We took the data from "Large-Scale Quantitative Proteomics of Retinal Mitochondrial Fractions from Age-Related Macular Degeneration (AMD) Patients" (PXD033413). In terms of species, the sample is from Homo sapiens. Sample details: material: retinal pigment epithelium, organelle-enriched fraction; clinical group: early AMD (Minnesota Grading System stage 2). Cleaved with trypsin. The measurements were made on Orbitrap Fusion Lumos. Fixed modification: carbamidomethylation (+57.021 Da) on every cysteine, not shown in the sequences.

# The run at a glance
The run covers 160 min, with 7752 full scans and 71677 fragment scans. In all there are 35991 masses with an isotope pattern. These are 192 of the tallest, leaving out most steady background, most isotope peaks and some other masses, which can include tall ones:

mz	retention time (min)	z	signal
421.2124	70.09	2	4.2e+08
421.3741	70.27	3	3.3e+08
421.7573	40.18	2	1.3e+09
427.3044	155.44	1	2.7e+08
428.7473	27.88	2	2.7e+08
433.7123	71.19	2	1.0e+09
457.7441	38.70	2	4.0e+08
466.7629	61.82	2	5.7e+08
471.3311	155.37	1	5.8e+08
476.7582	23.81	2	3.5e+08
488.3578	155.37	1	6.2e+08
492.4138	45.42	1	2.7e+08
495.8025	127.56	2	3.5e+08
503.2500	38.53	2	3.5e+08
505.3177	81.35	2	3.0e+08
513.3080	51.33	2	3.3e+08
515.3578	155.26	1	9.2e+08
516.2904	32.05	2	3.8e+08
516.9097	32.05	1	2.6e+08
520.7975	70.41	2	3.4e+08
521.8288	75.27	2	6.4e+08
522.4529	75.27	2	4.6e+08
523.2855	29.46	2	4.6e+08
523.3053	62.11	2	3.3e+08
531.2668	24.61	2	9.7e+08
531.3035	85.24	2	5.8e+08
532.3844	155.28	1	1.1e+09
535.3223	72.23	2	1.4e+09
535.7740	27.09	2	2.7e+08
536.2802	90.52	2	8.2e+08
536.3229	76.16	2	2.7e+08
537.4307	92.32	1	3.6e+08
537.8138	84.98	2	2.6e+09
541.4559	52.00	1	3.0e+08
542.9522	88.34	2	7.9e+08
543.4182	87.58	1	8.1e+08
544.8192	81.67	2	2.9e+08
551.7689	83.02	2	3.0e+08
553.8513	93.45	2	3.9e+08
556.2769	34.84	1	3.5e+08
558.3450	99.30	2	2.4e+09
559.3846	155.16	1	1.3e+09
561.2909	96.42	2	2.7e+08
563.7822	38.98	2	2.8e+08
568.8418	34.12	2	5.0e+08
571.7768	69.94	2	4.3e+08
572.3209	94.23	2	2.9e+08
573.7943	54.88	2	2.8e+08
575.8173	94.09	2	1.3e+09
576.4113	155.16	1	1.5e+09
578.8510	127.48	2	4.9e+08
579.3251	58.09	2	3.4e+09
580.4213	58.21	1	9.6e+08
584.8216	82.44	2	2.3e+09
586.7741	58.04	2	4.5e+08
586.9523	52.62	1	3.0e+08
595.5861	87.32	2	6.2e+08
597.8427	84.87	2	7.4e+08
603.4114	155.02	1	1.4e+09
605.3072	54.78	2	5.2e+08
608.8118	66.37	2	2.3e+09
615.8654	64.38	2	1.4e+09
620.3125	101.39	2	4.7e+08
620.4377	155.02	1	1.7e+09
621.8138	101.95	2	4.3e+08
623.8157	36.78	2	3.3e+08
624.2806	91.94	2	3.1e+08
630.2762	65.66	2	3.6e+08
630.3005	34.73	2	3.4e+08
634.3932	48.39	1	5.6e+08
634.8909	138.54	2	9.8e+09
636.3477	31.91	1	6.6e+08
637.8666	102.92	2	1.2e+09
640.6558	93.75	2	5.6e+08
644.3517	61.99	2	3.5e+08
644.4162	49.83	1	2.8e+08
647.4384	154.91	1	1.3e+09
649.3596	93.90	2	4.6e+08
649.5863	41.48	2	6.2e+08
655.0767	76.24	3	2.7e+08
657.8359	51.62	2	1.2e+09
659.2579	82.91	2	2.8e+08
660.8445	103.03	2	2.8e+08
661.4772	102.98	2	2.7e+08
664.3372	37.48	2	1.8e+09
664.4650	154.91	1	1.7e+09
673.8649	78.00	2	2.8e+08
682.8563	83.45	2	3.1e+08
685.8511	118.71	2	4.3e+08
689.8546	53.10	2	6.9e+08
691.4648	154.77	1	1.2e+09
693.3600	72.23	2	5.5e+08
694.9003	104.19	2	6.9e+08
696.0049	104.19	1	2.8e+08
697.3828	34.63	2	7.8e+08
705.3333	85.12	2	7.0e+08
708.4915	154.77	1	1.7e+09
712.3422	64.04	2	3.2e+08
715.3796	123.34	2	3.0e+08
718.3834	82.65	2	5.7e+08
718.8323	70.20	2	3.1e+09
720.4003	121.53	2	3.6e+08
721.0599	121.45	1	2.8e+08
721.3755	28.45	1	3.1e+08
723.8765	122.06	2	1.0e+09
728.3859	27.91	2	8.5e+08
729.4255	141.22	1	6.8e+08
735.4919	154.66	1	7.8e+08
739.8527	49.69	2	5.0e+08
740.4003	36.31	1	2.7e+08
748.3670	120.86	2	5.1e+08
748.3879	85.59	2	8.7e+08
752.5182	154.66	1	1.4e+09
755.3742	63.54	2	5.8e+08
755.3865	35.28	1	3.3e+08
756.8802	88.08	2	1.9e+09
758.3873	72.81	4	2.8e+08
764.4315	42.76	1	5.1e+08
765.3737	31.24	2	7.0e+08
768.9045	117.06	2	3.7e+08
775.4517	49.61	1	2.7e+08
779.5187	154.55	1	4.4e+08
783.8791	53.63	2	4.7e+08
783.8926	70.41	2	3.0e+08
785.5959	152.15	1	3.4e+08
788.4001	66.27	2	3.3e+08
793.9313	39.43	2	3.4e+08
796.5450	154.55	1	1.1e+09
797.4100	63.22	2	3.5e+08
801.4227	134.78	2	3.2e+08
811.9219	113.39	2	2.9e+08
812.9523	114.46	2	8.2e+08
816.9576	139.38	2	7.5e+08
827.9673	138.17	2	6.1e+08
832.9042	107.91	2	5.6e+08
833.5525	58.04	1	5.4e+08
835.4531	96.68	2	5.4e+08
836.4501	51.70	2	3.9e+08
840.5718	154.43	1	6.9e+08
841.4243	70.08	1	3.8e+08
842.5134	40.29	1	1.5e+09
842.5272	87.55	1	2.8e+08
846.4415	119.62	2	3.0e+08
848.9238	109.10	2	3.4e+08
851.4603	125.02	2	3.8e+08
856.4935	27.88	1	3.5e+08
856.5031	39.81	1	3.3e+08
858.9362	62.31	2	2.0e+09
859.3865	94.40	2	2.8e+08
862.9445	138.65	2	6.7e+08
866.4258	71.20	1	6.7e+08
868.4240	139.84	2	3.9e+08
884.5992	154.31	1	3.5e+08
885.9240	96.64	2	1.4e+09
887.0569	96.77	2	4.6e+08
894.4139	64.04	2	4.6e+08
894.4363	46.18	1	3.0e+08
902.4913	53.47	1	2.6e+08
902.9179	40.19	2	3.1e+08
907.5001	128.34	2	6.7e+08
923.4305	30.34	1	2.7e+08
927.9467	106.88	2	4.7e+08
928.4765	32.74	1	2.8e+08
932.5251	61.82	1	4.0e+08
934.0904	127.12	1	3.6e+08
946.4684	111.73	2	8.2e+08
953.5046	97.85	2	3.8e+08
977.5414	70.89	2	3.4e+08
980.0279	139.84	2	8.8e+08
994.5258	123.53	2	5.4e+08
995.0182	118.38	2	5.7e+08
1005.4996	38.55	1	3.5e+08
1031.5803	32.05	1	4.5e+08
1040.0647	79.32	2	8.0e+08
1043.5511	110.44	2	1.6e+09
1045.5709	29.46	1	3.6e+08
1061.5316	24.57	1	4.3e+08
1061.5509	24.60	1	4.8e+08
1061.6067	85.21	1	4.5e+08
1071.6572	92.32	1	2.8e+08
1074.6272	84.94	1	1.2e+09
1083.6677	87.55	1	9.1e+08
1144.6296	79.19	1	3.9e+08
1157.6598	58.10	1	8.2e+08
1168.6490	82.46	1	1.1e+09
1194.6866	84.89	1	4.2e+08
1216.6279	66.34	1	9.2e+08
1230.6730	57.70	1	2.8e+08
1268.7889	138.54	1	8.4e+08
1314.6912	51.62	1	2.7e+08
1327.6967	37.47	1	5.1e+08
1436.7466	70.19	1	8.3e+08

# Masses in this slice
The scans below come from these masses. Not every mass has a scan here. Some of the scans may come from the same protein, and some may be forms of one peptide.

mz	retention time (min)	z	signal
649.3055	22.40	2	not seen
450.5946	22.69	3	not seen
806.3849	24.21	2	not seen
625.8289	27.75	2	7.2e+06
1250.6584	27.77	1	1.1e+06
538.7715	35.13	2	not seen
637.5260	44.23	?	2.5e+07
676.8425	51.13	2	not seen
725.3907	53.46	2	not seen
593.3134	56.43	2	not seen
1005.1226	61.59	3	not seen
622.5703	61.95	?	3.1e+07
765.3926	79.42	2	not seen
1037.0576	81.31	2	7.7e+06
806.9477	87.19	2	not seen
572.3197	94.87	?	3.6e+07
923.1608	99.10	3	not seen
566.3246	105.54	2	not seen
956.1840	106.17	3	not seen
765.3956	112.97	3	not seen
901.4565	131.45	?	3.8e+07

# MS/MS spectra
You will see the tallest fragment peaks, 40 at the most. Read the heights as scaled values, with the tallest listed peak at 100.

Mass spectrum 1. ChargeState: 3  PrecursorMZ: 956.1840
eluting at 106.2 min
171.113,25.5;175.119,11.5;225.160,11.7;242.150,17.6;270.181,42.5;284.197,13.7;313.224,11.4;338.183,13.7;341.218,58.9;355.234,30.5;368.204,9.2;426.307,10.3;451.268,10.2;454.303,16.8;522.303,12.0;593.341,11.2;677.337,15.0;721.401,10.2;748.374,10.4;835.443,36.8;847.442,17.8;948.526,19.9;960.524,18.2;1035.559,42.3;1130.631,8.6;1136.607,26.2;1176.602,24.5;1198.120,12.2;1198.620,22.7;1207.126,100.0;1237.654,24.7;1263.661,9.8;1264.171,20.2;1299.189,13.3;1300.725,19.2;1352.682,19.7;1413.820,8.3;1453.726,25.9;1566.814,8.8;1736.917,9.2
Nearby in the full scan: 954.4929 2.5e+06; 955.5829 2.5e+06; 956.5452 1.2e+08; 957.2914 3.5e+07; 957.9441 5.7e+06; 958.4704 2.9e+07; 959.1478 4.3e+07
First choice: VAVAIPNRPPDAVLTDTTSLNQAALYR (0.99)
Explained peaks: 1207.126 (y22++); 341.218 (b4); 270.181 (b3); 1035.559 (y9); 835.443 (y7); 355.234 (int(AVAI)); 1136.607 (y10); 1453.726 (y13); 171.113 (b2); 1237.654 (y11); 1198.620 (y22-NH3++); 1264.171 (y23++ iso1); 948.526 (y8); 1352.682 (y12); 242.150 (int(AVA)); 454.303 (b5); 677.337 (int(PNRPPD)); 338.183 (y2); 284.197 (int(VAI)); 1299.189 (y24++); 1198.120 (y22-H2O++); 522.303 (y4); 175.119 (y1); 313.224 (a4); 593.341 (y5); 426.307 (a5); 721.401 (y6); 451.268 (y3); 1263.661 (y23++); 1736.917 (y16); 368.204 (int(PNR)); 1566.814 (y14); 1130.631 (b11); 1413.820 (b14)

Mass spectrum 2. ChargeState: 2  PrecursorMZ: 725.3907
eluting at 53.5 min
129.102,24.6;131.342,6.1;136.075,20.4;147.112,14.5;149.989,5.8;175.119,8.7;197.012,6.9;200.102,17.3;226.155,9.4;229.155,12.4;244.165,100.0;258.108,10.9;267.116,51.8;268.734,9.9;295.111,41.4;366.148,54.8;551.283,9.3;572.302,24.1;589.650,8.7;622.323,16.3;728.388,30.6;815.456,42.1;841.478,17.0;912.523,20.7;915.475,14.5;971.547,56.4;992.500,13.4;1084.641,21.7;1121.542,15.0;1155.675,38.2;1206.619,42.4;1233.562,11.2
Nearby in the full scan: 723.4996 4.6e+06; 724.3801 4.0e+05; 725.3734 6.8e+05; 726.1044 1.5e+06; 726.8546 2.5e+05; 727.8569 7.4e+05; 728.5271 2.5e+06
First choice: MYALGVGASIKDPK (0.90)
Explained peaks: 244.165 (y2); 971.547 (y10); 366.148 (b3); 267.116 (a2); 1206.619 (b12); 815.456 (y8); 295.111 (b2); 1155.675 (y12); 129.102 (y1-H2O); 1084.641 (y11); 136.075 (immonium Y); 147.112 (y1); 226.155 (y2-H2O)

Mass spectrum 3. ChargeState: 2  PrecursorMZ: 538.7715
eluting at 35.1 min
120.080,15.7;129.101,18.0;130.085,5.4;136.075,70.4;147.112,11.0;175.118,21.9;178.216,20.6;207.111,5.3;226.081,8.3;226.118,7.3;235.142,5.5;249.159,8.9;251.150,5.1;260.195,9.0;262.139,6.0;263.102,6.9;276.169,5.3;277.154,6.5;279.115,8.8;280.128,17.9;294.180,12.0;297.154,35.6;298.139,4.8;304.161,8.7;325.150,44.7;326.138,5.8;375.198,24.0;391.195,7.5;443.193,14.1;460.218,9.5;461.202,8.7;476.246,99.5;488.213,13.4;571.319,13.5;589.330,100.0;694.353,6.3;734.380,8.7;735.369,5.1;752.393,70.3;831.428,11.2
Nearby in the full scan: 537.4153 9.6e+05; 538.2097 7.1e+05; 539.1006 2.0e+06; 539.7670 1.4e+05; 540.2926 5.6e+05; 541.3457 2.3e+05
First choice: [Glu->pyro-Glu]-ENVYLTAER (0.75)
Explained peaks: 589.330 (y5); 476.246 (y4); 136.075 (immonium Y); 752.393 (y6); 325.150 (b3); 297.154 (a3); 375.198 (y3); 175.118 (y1); 571.319 (y5-H2O); 488.213 (b4); 460.218 (a4); 249.159 (int(YL-CO)); 734.380 (y6-H2O); 304.161 (y2); 226.081 (b2); 277.154 (int(YL)); 735.369 (y6-NH3)

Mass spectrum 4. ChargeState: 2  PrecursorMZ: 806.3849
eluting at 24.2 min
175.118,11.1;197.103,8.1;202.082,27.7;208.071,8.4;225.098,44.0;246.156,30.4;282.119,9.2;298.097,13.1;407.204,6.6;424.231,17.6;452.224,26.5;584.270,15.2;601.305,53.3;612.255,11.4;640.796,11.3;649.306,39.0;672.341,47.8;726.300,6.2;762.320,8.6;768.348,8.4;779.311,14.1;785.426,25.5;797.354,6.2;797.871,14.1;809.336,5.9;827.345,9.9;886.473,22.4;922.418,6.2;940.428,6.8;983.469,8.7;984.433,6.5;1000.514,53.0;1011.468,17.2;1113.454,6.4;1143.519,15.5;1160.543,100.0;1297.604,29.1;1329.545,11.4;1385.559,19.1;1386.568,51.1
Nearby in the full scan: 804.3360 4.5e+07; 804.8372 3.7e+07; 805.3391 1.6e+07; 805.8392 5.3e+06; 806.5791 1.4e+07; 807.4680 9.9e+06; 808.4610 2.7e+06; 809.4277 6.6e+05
First choice: SNIHCNTIAPNAGSR (0.99)
Explained peaks: 1160.543 (y11); 601.305 (y6); 1000.514 (y10); 672.341 (y7); 649.306 (y12++); 1297.604 (y12); 202.082 (b2); 452.224 (b4); 785.426 (y8); 886.473 (y9); 424.231 (a4); 1011.468 (b9); 1143.519 (y11-NH3); 797.871 (prec-NH3++); 298.097 (int(HC)); 612.255 (b5); 640.796 (y12-NH3++); 175.118 (y1); 827.345 (b7); 983.469 (a9); 940.428 (b8); 726.300 (b6); 922.418 (b8-H2O); 809.336 (b7-H2O)

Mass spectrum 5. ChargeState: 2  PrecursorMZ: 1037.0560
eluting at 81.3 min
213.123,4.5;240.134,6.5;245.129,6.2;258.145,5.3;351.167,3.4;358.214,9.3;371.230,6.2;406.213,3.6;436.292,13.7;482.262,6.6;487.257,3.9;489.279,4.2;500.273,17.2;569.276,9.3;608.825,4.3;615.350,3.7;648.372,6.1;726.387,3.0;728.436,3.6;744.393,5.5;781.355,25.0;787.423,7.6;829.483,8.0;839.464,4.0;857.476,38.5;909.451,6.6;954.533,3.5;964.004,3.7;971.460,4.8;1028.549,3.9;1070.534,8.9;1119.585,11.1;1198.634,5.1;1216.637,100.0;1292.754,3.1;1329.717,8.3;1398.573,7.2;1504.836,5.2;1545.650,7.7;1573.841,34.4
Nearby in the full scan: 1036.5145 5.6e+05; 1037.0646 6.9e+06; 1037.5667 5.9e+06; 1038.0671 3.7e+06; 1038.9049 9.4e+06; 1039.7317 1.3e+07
First choice: KEIEPFLPPLKPDYCVK (0.99)
Explained peaks: 1216.637 (y10); 857.476 (b7); 1573.841 (y13); 781.355 (y6); 500.273 (b4); 436.292 (int(PPLK)); 1119.585 (y9); 358.214 (int(PFL)); 569.276 (y4); 1329.717 (y11); 829.483 (a7); 787.423 (y13++); 482.262 (b4-H2O); 909.451 (y7); 240.134 (b2-H2O); 371.230 (b3); 245.129 (int(PF)); 648.372 (int(PPLKPD)); 744.393 (b6); 258.145 (b2); 1504.836 (b13); 1198.634 (y10-H2O); 608.825 (y10++); 839.464 (b7-H2O); 487.257 (int(IEPF)); 1028.549 (prec-NH3++); 964.004 (b16++); 406.213 (y3); 954.533 (b8); 1292.754 (b11); 726.387 (b6-H2O)

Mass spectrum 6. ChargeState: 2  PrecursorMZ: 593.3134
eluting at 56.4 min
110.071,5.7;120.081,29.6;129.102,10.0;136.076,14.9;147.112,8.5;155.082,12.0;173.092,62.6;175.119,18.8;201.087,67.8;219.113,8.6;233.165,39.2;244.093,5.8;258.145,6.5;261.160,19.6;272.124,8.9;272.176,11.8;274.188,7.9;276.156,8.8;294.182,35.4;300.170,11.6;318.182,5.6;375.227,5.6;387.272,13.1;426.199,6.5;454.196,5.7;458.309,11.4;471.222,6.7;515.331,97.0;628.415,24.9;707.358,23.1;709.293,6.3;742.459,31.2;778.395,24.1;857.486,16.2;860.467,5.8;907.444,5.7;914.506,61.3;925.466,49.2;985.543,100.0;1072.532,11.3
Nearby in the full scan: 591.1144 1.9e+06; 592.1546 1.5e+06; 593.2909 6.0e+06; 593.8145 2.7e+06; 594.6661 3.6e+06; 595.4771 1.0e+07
First choice: AEAGDNLGALVR (0.99)
Explained peaks: 985.543 (y10); 515.331 (y5); 201.087 (b2); 173.092 (a2); 914.506 (y9); 742.459 (y7); 628.415 (y6); 175.119 (y1); 857.486 (y8); 387.272 (y3); 458.309 (y4); 272.124 (b3); 274.188 (y2); 244.093 (int(AGD))

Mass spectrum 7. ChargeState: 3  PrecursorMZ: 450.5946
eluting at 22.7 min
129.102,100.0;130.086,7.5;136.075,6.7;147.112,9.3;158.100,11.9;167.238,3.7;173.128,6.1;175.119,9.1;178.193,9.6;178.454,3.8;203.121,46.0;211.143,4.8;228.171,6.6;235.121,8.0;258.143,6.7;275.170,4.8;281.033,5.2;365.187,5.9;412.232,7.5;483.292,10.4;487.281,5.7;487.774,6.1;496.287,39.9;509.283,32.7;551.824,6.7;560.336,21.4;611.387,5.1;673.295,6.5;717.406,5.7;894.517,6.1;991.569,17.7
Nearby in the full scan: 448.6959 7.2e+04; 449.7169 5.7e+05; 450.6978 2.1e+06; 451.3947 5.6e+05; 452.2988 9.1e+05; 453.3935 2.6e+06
First choice: MVKPGSIKPHQK (0.99)
Explained peaks: 129.102 (y1-H2O); 203.121 (a2); 496.287 (y9++); 509.283 (y4); 560.336 (y10++); 991.569 (y9); 483.292 (int(PGSIK)); 147.112 (y1); 235.121 (int(PH)); 412.232 (y3); 130.086 (y1-NH3); 258.143 (y2-NH3); 551.824 (y10-NH3++); 228.171 (int(VK)); 487.774 (y9-NH3++); 894.517 (y8); 487.281 (y9-H2O++); 275.170 (y2)

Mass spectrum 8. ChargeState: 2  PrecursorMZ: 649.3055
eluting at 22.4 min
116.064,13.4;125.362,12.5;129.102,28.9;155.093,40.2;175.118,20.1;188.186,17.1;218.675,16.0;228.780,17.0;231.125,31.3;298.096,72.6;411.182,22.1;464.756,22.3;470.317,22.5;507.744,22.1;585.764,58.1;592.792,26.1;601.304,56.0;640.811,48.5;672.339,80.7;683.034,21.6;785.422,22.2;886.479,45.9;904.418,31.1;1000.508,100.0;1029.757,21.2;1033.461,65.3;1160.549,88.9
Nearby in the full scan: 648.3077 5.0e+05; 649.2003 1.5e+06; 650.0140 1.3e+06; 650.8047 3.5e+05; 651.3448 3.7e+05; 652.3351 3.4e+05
Relative to scan 4, this peptide measures about 314.16 Da lighter. The peaks in common include that scan's y1, y6, y7, y8, y9, y10 and y11. Moved by the same mass: scan 4's b5 to 298.096 (b2 here).
First choice: HCNTIAPNAGSR (0.99)
Explained peaks: 1000.508 (y10); 1160.549 (y11); 672.339 (y7); 298.096 (b2); 601.304 (y6); 886.479 (y9); 785.422 (y8); 175.118 (y1)

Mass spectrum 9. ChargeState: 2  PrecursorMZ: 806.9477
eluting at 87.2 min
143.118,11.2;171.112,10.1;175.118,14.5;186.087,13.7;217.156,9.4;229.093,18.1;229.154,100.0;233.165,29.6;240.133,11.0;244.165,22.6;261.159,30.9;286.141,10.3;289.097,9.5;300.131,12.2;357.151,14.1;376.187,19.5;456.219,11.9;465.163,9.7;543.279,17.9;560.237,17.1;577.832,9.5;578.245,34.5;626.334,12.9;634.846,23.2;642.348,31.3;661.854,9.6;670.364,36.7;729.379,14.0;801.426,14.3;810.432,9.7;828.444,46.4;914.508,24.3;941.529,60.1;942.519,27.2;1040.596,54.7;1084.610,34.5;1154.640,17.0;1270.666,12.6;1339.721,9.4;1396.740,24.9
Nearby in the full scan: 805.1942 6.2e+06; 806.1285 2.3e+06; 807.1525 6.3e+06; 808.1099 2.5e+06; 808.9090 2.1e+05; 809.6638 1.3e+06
First choice: KEVGEVSVLVNNAGVV (0.99)
Explained peaks: 941.529 (b9); 1040.596 (b10); 828.444 (b8); 670.364 (b13++); 642.348 (b6); 1396.740 (b14); 634.846 (b12++); 229.093 (int(NN)); 543.279 (b5); 1154.640 (b11); 357.151 (int(NNAG)); 729.379 (b7); 186.087 (int(NA)); 626.334 (b12-NH3++); 300.131 (int(NNA)); 240.133 (b2-H2O); 286.141 (int(EVG)); 810.432 (b8-H2O); 661.854 (b13-NH3++); 577.832 (b11++); 1339.721 (b13); 217.156 (y2)

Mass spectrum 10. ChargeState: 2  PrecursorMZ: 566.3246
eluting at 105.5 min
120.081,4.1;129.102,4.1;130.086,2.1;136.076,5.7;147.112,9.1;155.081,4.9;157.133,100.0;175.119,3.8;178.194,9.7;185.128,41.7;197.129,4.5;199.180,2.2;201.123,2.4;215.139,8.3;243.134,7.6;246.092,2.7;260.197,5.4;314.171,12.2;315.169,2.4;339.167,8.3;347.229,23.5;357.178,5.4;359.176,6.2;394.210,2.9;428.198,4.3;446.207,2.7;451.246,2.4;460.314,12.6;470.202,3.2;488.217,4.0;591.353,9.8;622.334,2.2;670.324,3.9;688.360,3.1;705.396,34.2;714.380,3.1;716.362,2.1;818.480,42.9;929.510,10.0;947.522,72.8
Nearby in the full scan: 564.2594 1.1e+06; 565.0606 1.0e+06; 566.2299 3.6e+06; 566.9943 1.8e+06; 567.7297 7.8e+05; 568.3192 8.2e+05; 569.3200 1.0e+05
First choice: ALELNMLSLK (0.99)
Explained peaks: 157.133 (a2); 947.522 (y8); 818.480 (y7); 185.128 (b2); 705.396 (y6); 347.229 (y3); 460.314 (y4); 314.171 (b3); 929.510 (y8-H2O); 591.353 (y5); 147.112 (y1); 339.167 (int(ELN-H2O)); 215.139 (int(LE-CO)); 243.134 (int(LE)); 359.176 (int(LNM)); 357.178 (int(ELN)); 260.197 (y2); 129.102 (y1-H2O); 488.217 (int(ELNM)); 446.207 (int(NMLS)); 246.092 (int(NM)); 201.123 (int(LS)); 130.086 (y1-NH3)

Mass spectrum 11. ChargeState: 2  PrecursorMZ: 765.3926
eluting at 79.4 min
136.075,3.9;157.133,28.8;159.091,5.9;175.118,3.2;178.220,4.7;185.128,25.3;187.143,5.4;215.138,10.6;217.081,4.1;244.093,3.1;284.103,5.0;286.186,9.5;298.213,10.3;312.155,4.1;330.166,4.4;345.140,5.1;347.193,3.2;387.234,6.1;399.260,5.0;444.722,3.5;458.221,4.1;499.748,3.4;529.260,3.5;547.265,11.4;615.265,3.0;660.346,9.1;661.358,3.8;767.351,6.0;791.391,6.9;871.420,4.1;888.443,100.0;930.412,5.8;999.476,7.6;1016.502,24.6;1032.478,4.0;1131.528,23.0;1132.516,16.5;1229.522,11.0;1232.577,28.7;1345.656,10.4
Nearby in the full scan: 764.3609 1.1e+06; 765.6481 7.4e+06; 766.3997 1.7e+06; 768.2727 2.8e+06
First choice: AILTDQPMICTPR[Methyl] (0.75)
Explained peaks: 888.443 (y7); 157.133 (a2); 1232.577 (y10); 185.128 (b2); 1016.502 (y8); 1131.528 (y9); 547.265 (y4); 215.138 (int(LT)); 1345.656 (y11); 298.213 (b3); 286.186 (y2); 660.346 (y5); 999.476 (y8-NH3); 791.391 (y6); 387.234 (y3); 187.143 (int(LT-CO)); 345.140 (int(TDQ)); 399.260 (b4); 330.166 (int(LTD)); 458.221 (int(LTDQ)); 871.420 (y7-NH3); 217.081 (int(TD)); 312.155 (int(LTD-H2O)); 444.722 (y7++); 529.260 (y4-H2O); 499.748 (y8-H2O++); 244.093 (int(DQ))

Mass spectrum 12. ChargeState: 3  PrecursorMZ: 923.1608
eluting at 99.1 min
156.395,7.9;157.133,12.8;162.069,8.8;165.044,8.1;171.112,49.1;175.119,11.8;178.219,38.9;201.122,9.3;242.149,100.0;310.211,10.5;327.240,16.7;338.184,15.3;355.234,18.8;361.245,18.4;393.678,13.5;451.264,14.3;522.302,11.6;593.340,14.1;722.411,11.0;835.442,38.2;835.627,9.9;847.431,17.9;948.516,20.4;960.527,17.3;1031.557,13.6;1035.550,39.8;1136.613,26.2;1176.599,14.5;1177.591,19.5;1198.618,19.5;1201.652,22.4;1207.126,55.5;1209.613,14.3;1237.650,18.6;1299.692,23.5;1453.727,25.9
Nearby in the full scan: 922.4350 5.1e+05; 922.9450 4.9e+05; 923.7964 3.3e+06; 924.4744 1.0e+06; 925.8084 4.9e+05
Compared with scan 1, this peptide measures about 99.07 Da lighter. Shared peaks include that scan's y5, y7, y8, y9, y10, y11, y13 and y22++. Shifted by that mass: scan 1's b3 to 171.112 (b2 here), b4 to 242.149 (b3 here), b5 to 355.234 (b4 here), b11 to 1031.557 (b10 here).
First choice: AVAIPNRPPDAVLTDTTSLNQAALYR (0.99)
Explained peaks: 242.149 (b3); 1207.126 (y22++); 171.112 (b2); 1035.550 (y9); 835.442 (y7); 1136.613 (y10); 1453.727 (y13); 1201.652 (b12); 948.516 (y8); 1198.618 (y22-NH3++); 355.234 (b4); 1237.650 (y11); 327.240 (a4); 338.184 (y2); 451.264 (y3); 593.340 (y5); 1031.557 (b10); 175.119 (y1); 522.302 (y4); 201.122 (int(SL))

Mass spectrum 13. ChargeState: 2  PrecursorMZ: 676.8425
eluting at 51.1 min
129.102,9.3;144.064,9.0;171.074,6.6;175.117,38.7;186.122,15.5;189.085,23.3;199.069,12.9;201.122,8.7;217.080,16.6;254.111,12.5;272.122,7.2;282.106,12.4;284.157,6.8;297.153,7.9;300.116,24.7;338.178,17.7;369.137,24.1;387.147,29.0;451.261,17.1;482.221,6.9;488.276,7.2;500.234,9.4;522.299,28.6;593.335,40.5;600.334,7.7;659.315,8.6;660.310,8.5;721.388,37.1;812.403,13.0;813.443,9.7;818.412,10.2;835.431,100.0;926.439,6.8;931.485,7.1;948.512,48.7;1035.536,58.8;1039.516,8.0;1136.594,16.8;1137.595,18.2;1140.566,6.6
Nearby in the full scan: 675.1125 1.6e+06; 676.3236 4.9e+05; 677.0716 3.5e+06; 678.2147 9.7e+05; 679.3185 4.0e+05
Compared with scan 12, this peptide measures about 1414.79 Da lighter. Shared peaks include scan 12's y2, y3, y4, y5, y7, y8, y9 and y10.
First choice: DTTSLNQAALYR (0.99)
Explained peaks: 835.431 (y7); 1035.536 (y9); 948.512 (y8); 593.335 (y5); 175.117 (y1); 721.388 (y6); 387.147 (b4-H2O); 522.299 (y4); 300.116 (b3-H2O); 189.085 (a2); 1137.595 (y10 iso1); 338.178 (y2); 451.261 (y3); 1136.594 (y10); 217.080 (b2); 199.069 (b2-H2O); 818.412 (y7-NH3); 500.234 (b5-H2O); 201.122 (int(SL)); 931.485 (y8-NH3)

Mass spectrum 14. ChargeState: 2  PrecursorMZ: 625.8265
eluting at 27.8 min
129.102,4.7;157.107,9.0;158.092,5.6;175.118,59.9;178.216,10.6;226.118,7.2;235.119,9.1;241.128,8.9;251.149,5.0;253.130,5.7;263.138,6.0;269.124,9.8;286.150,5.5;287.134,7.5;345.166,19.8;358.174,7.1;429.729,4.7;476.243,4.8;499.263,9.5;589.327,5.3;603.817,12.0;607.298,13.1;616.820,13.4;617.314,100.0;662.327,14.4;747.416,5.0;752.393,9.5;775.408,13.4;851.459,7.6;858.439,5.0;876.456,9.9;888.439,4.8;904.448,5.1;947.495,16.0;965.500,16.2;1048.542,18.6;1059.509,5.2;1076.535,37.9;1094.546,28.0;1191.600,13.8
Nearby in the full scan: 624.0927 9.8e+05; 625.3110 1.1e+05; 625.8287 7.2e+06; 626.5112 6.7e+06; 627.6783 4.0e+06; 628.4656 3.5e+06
First choice: RENVYLTAER (0.99)
Explained peaks: 617.314 (prec-NH3++); 175.118 (y1); 1076.535 (b9); 1094.546 (y9); 1048.542 (a9); 965.500 (y8); 947.495 (b8); 662.327 (b5); 775.408 (b6); 616.820 (prec-H2O++); 876.456 (b7); 269.124 (b2-NH3); 752.393 (y6); 499.263 (b4); 157.107 (y1-H2O); 851.459 (y7); 287.134 (y2-NH3); 358.174 (y3-NH3); 263.138 (int(VY)); 158.092 (y1-NH3); 286.150 (b2); 589.327 (y5); 1059.509 (b9-NH3); 858.439 (b7-H2O); 747.416 (a6); 476.243 (y4); 429.729 (b7-H2O++)

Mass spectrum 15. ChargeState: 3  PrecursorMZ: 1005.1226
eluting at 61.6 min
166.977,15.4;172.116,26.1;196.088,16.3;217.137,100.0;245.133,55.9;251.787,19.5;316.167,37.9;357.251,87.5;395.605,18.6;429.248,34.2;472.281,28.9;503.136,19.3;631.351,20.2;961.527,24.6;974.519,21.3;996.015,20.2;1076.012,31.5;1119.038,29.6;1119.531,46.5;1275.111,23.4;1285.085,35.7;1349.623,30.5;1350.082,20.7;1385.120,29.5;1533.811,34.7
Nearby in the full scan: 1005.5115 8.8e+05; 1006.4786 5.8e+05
First choice: IMAELQAFQKCSFM[Oxidation]DVNSNSHAEPSR (0.60); alternatively MLAESDESGDEESVSQTDKTELQNTLR picked at isotope +1 (0.10)
Another sequence also explains some of the peaks.
Explained peaks for the first candidate: 217.137 (a2); 245.133 (b2); 316.167 (b3); 1285.085 (y22++); 1349.623 (y23++); 1385.120 (y24++)

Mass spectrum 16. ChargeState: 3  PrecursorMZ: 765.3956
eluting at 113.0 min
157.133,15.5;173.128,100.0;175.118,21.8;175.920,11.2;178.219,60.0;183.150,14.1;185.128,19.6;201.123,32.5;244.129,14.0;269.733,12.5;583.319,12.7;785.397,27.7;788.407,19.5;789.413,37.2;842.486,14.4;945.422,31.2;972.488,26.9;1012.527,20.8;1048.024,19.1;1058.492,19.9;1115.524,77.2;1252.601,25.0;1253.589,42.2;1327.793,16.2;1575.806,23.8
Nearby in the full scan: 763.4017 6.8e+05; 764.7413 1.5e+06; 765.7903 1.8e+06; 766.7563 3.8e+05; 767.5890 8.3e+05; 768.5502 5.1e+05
First choice: SLAGFDKPILHGLCTFGFSAR (0.90)
Explained peaks: 173.128 (a2); 1115.524 (y10); 201.123 (b2); 945.422 (y8); 785.397 (y7); 972.488 (b18-H2O++); 1252.601 (y11); 1575.806 (y14); 175.118 (y1); 1058.492 (y9); 185.128 (int(LA)); 788.407 (y14++); 157.133 (int(LA-CO)); 244.129 (int(DK))

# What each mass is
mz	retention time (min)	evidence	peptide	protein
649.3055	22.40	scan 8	HCNTIAPNAGSR	HSD17B4
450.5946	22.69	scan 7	MVKPGSIKPHQK	TUFM
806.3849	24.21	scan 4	SNIHCNTIAPNAGSR	HSD17B4
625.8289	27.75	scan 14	RENVYLTAER	RDH10
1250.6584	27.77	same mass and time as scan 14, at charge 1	RENVYLTAER	RDH10
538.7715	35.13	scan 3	[Glu->pyro-Glu]-ENVYLTAER (uncertain)	RDH10, if the peptide is right
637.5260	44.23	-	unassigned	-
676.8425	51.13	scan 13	DTTSLNQAALYR	HSD17B4
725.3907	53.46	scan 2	MYALGVGASIKDPK	HSD17B4
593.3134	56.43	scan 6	AEAGDNLGALVR	TUFM
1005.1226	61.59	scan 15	IMAELQAFQKCSFM[Oxidation]DVNSNSHAEPSR (uncertain)	KIAA1217, if the peptide is right
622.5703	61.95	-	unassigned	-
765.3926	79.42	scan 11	AILTDQPMICTPR[Methyl] (uncertain)	RDH10, if the peptide is right
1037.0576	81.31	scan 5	KEIEPFLPPLKPDYCVK	RDH10
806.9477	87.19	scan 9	KEVGEVSVLVNNAGVV	RDH10
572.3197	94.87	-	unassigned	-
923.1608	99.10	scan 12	AVAIPNRPPDAVLTDTTSLNQAALYR	HSD17B4
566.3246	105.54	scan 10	ALELNMLSLK	PSAT1
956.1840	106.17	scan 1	VAVAIPNRPPDAVLTDTTSLNQAALYR	HSD17B4
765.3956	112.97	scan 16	SLAGFDKPILHGLCTFGFSAR	HSD17B4
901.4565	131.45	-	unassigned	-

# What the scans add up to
- Scans 1, 2, 4, 8, 12, 13 and 16: 7 peptides of Peroxisomal multifunctional enzyme type 2 (HSD17B4, P51659). These scans cover residues 185-199, 346-359, 480-506 and 522-542 of its 736 residues.
- Scans 5, 9 and 14: 3 peptides of Retinol dehydrogenase 10 (RDH10, Q8IZV5). These scans cover residues 122-131, 134-149 and 258-274 of its 341 residues. Scans 3 and 11 may belong here too.
- Scans 6 and 7: 2 peptides of Elongation factor Tu, mitochondrial (TUFM, P49411). These scans cover residues 319-330 and 343-354 of its 455 residues.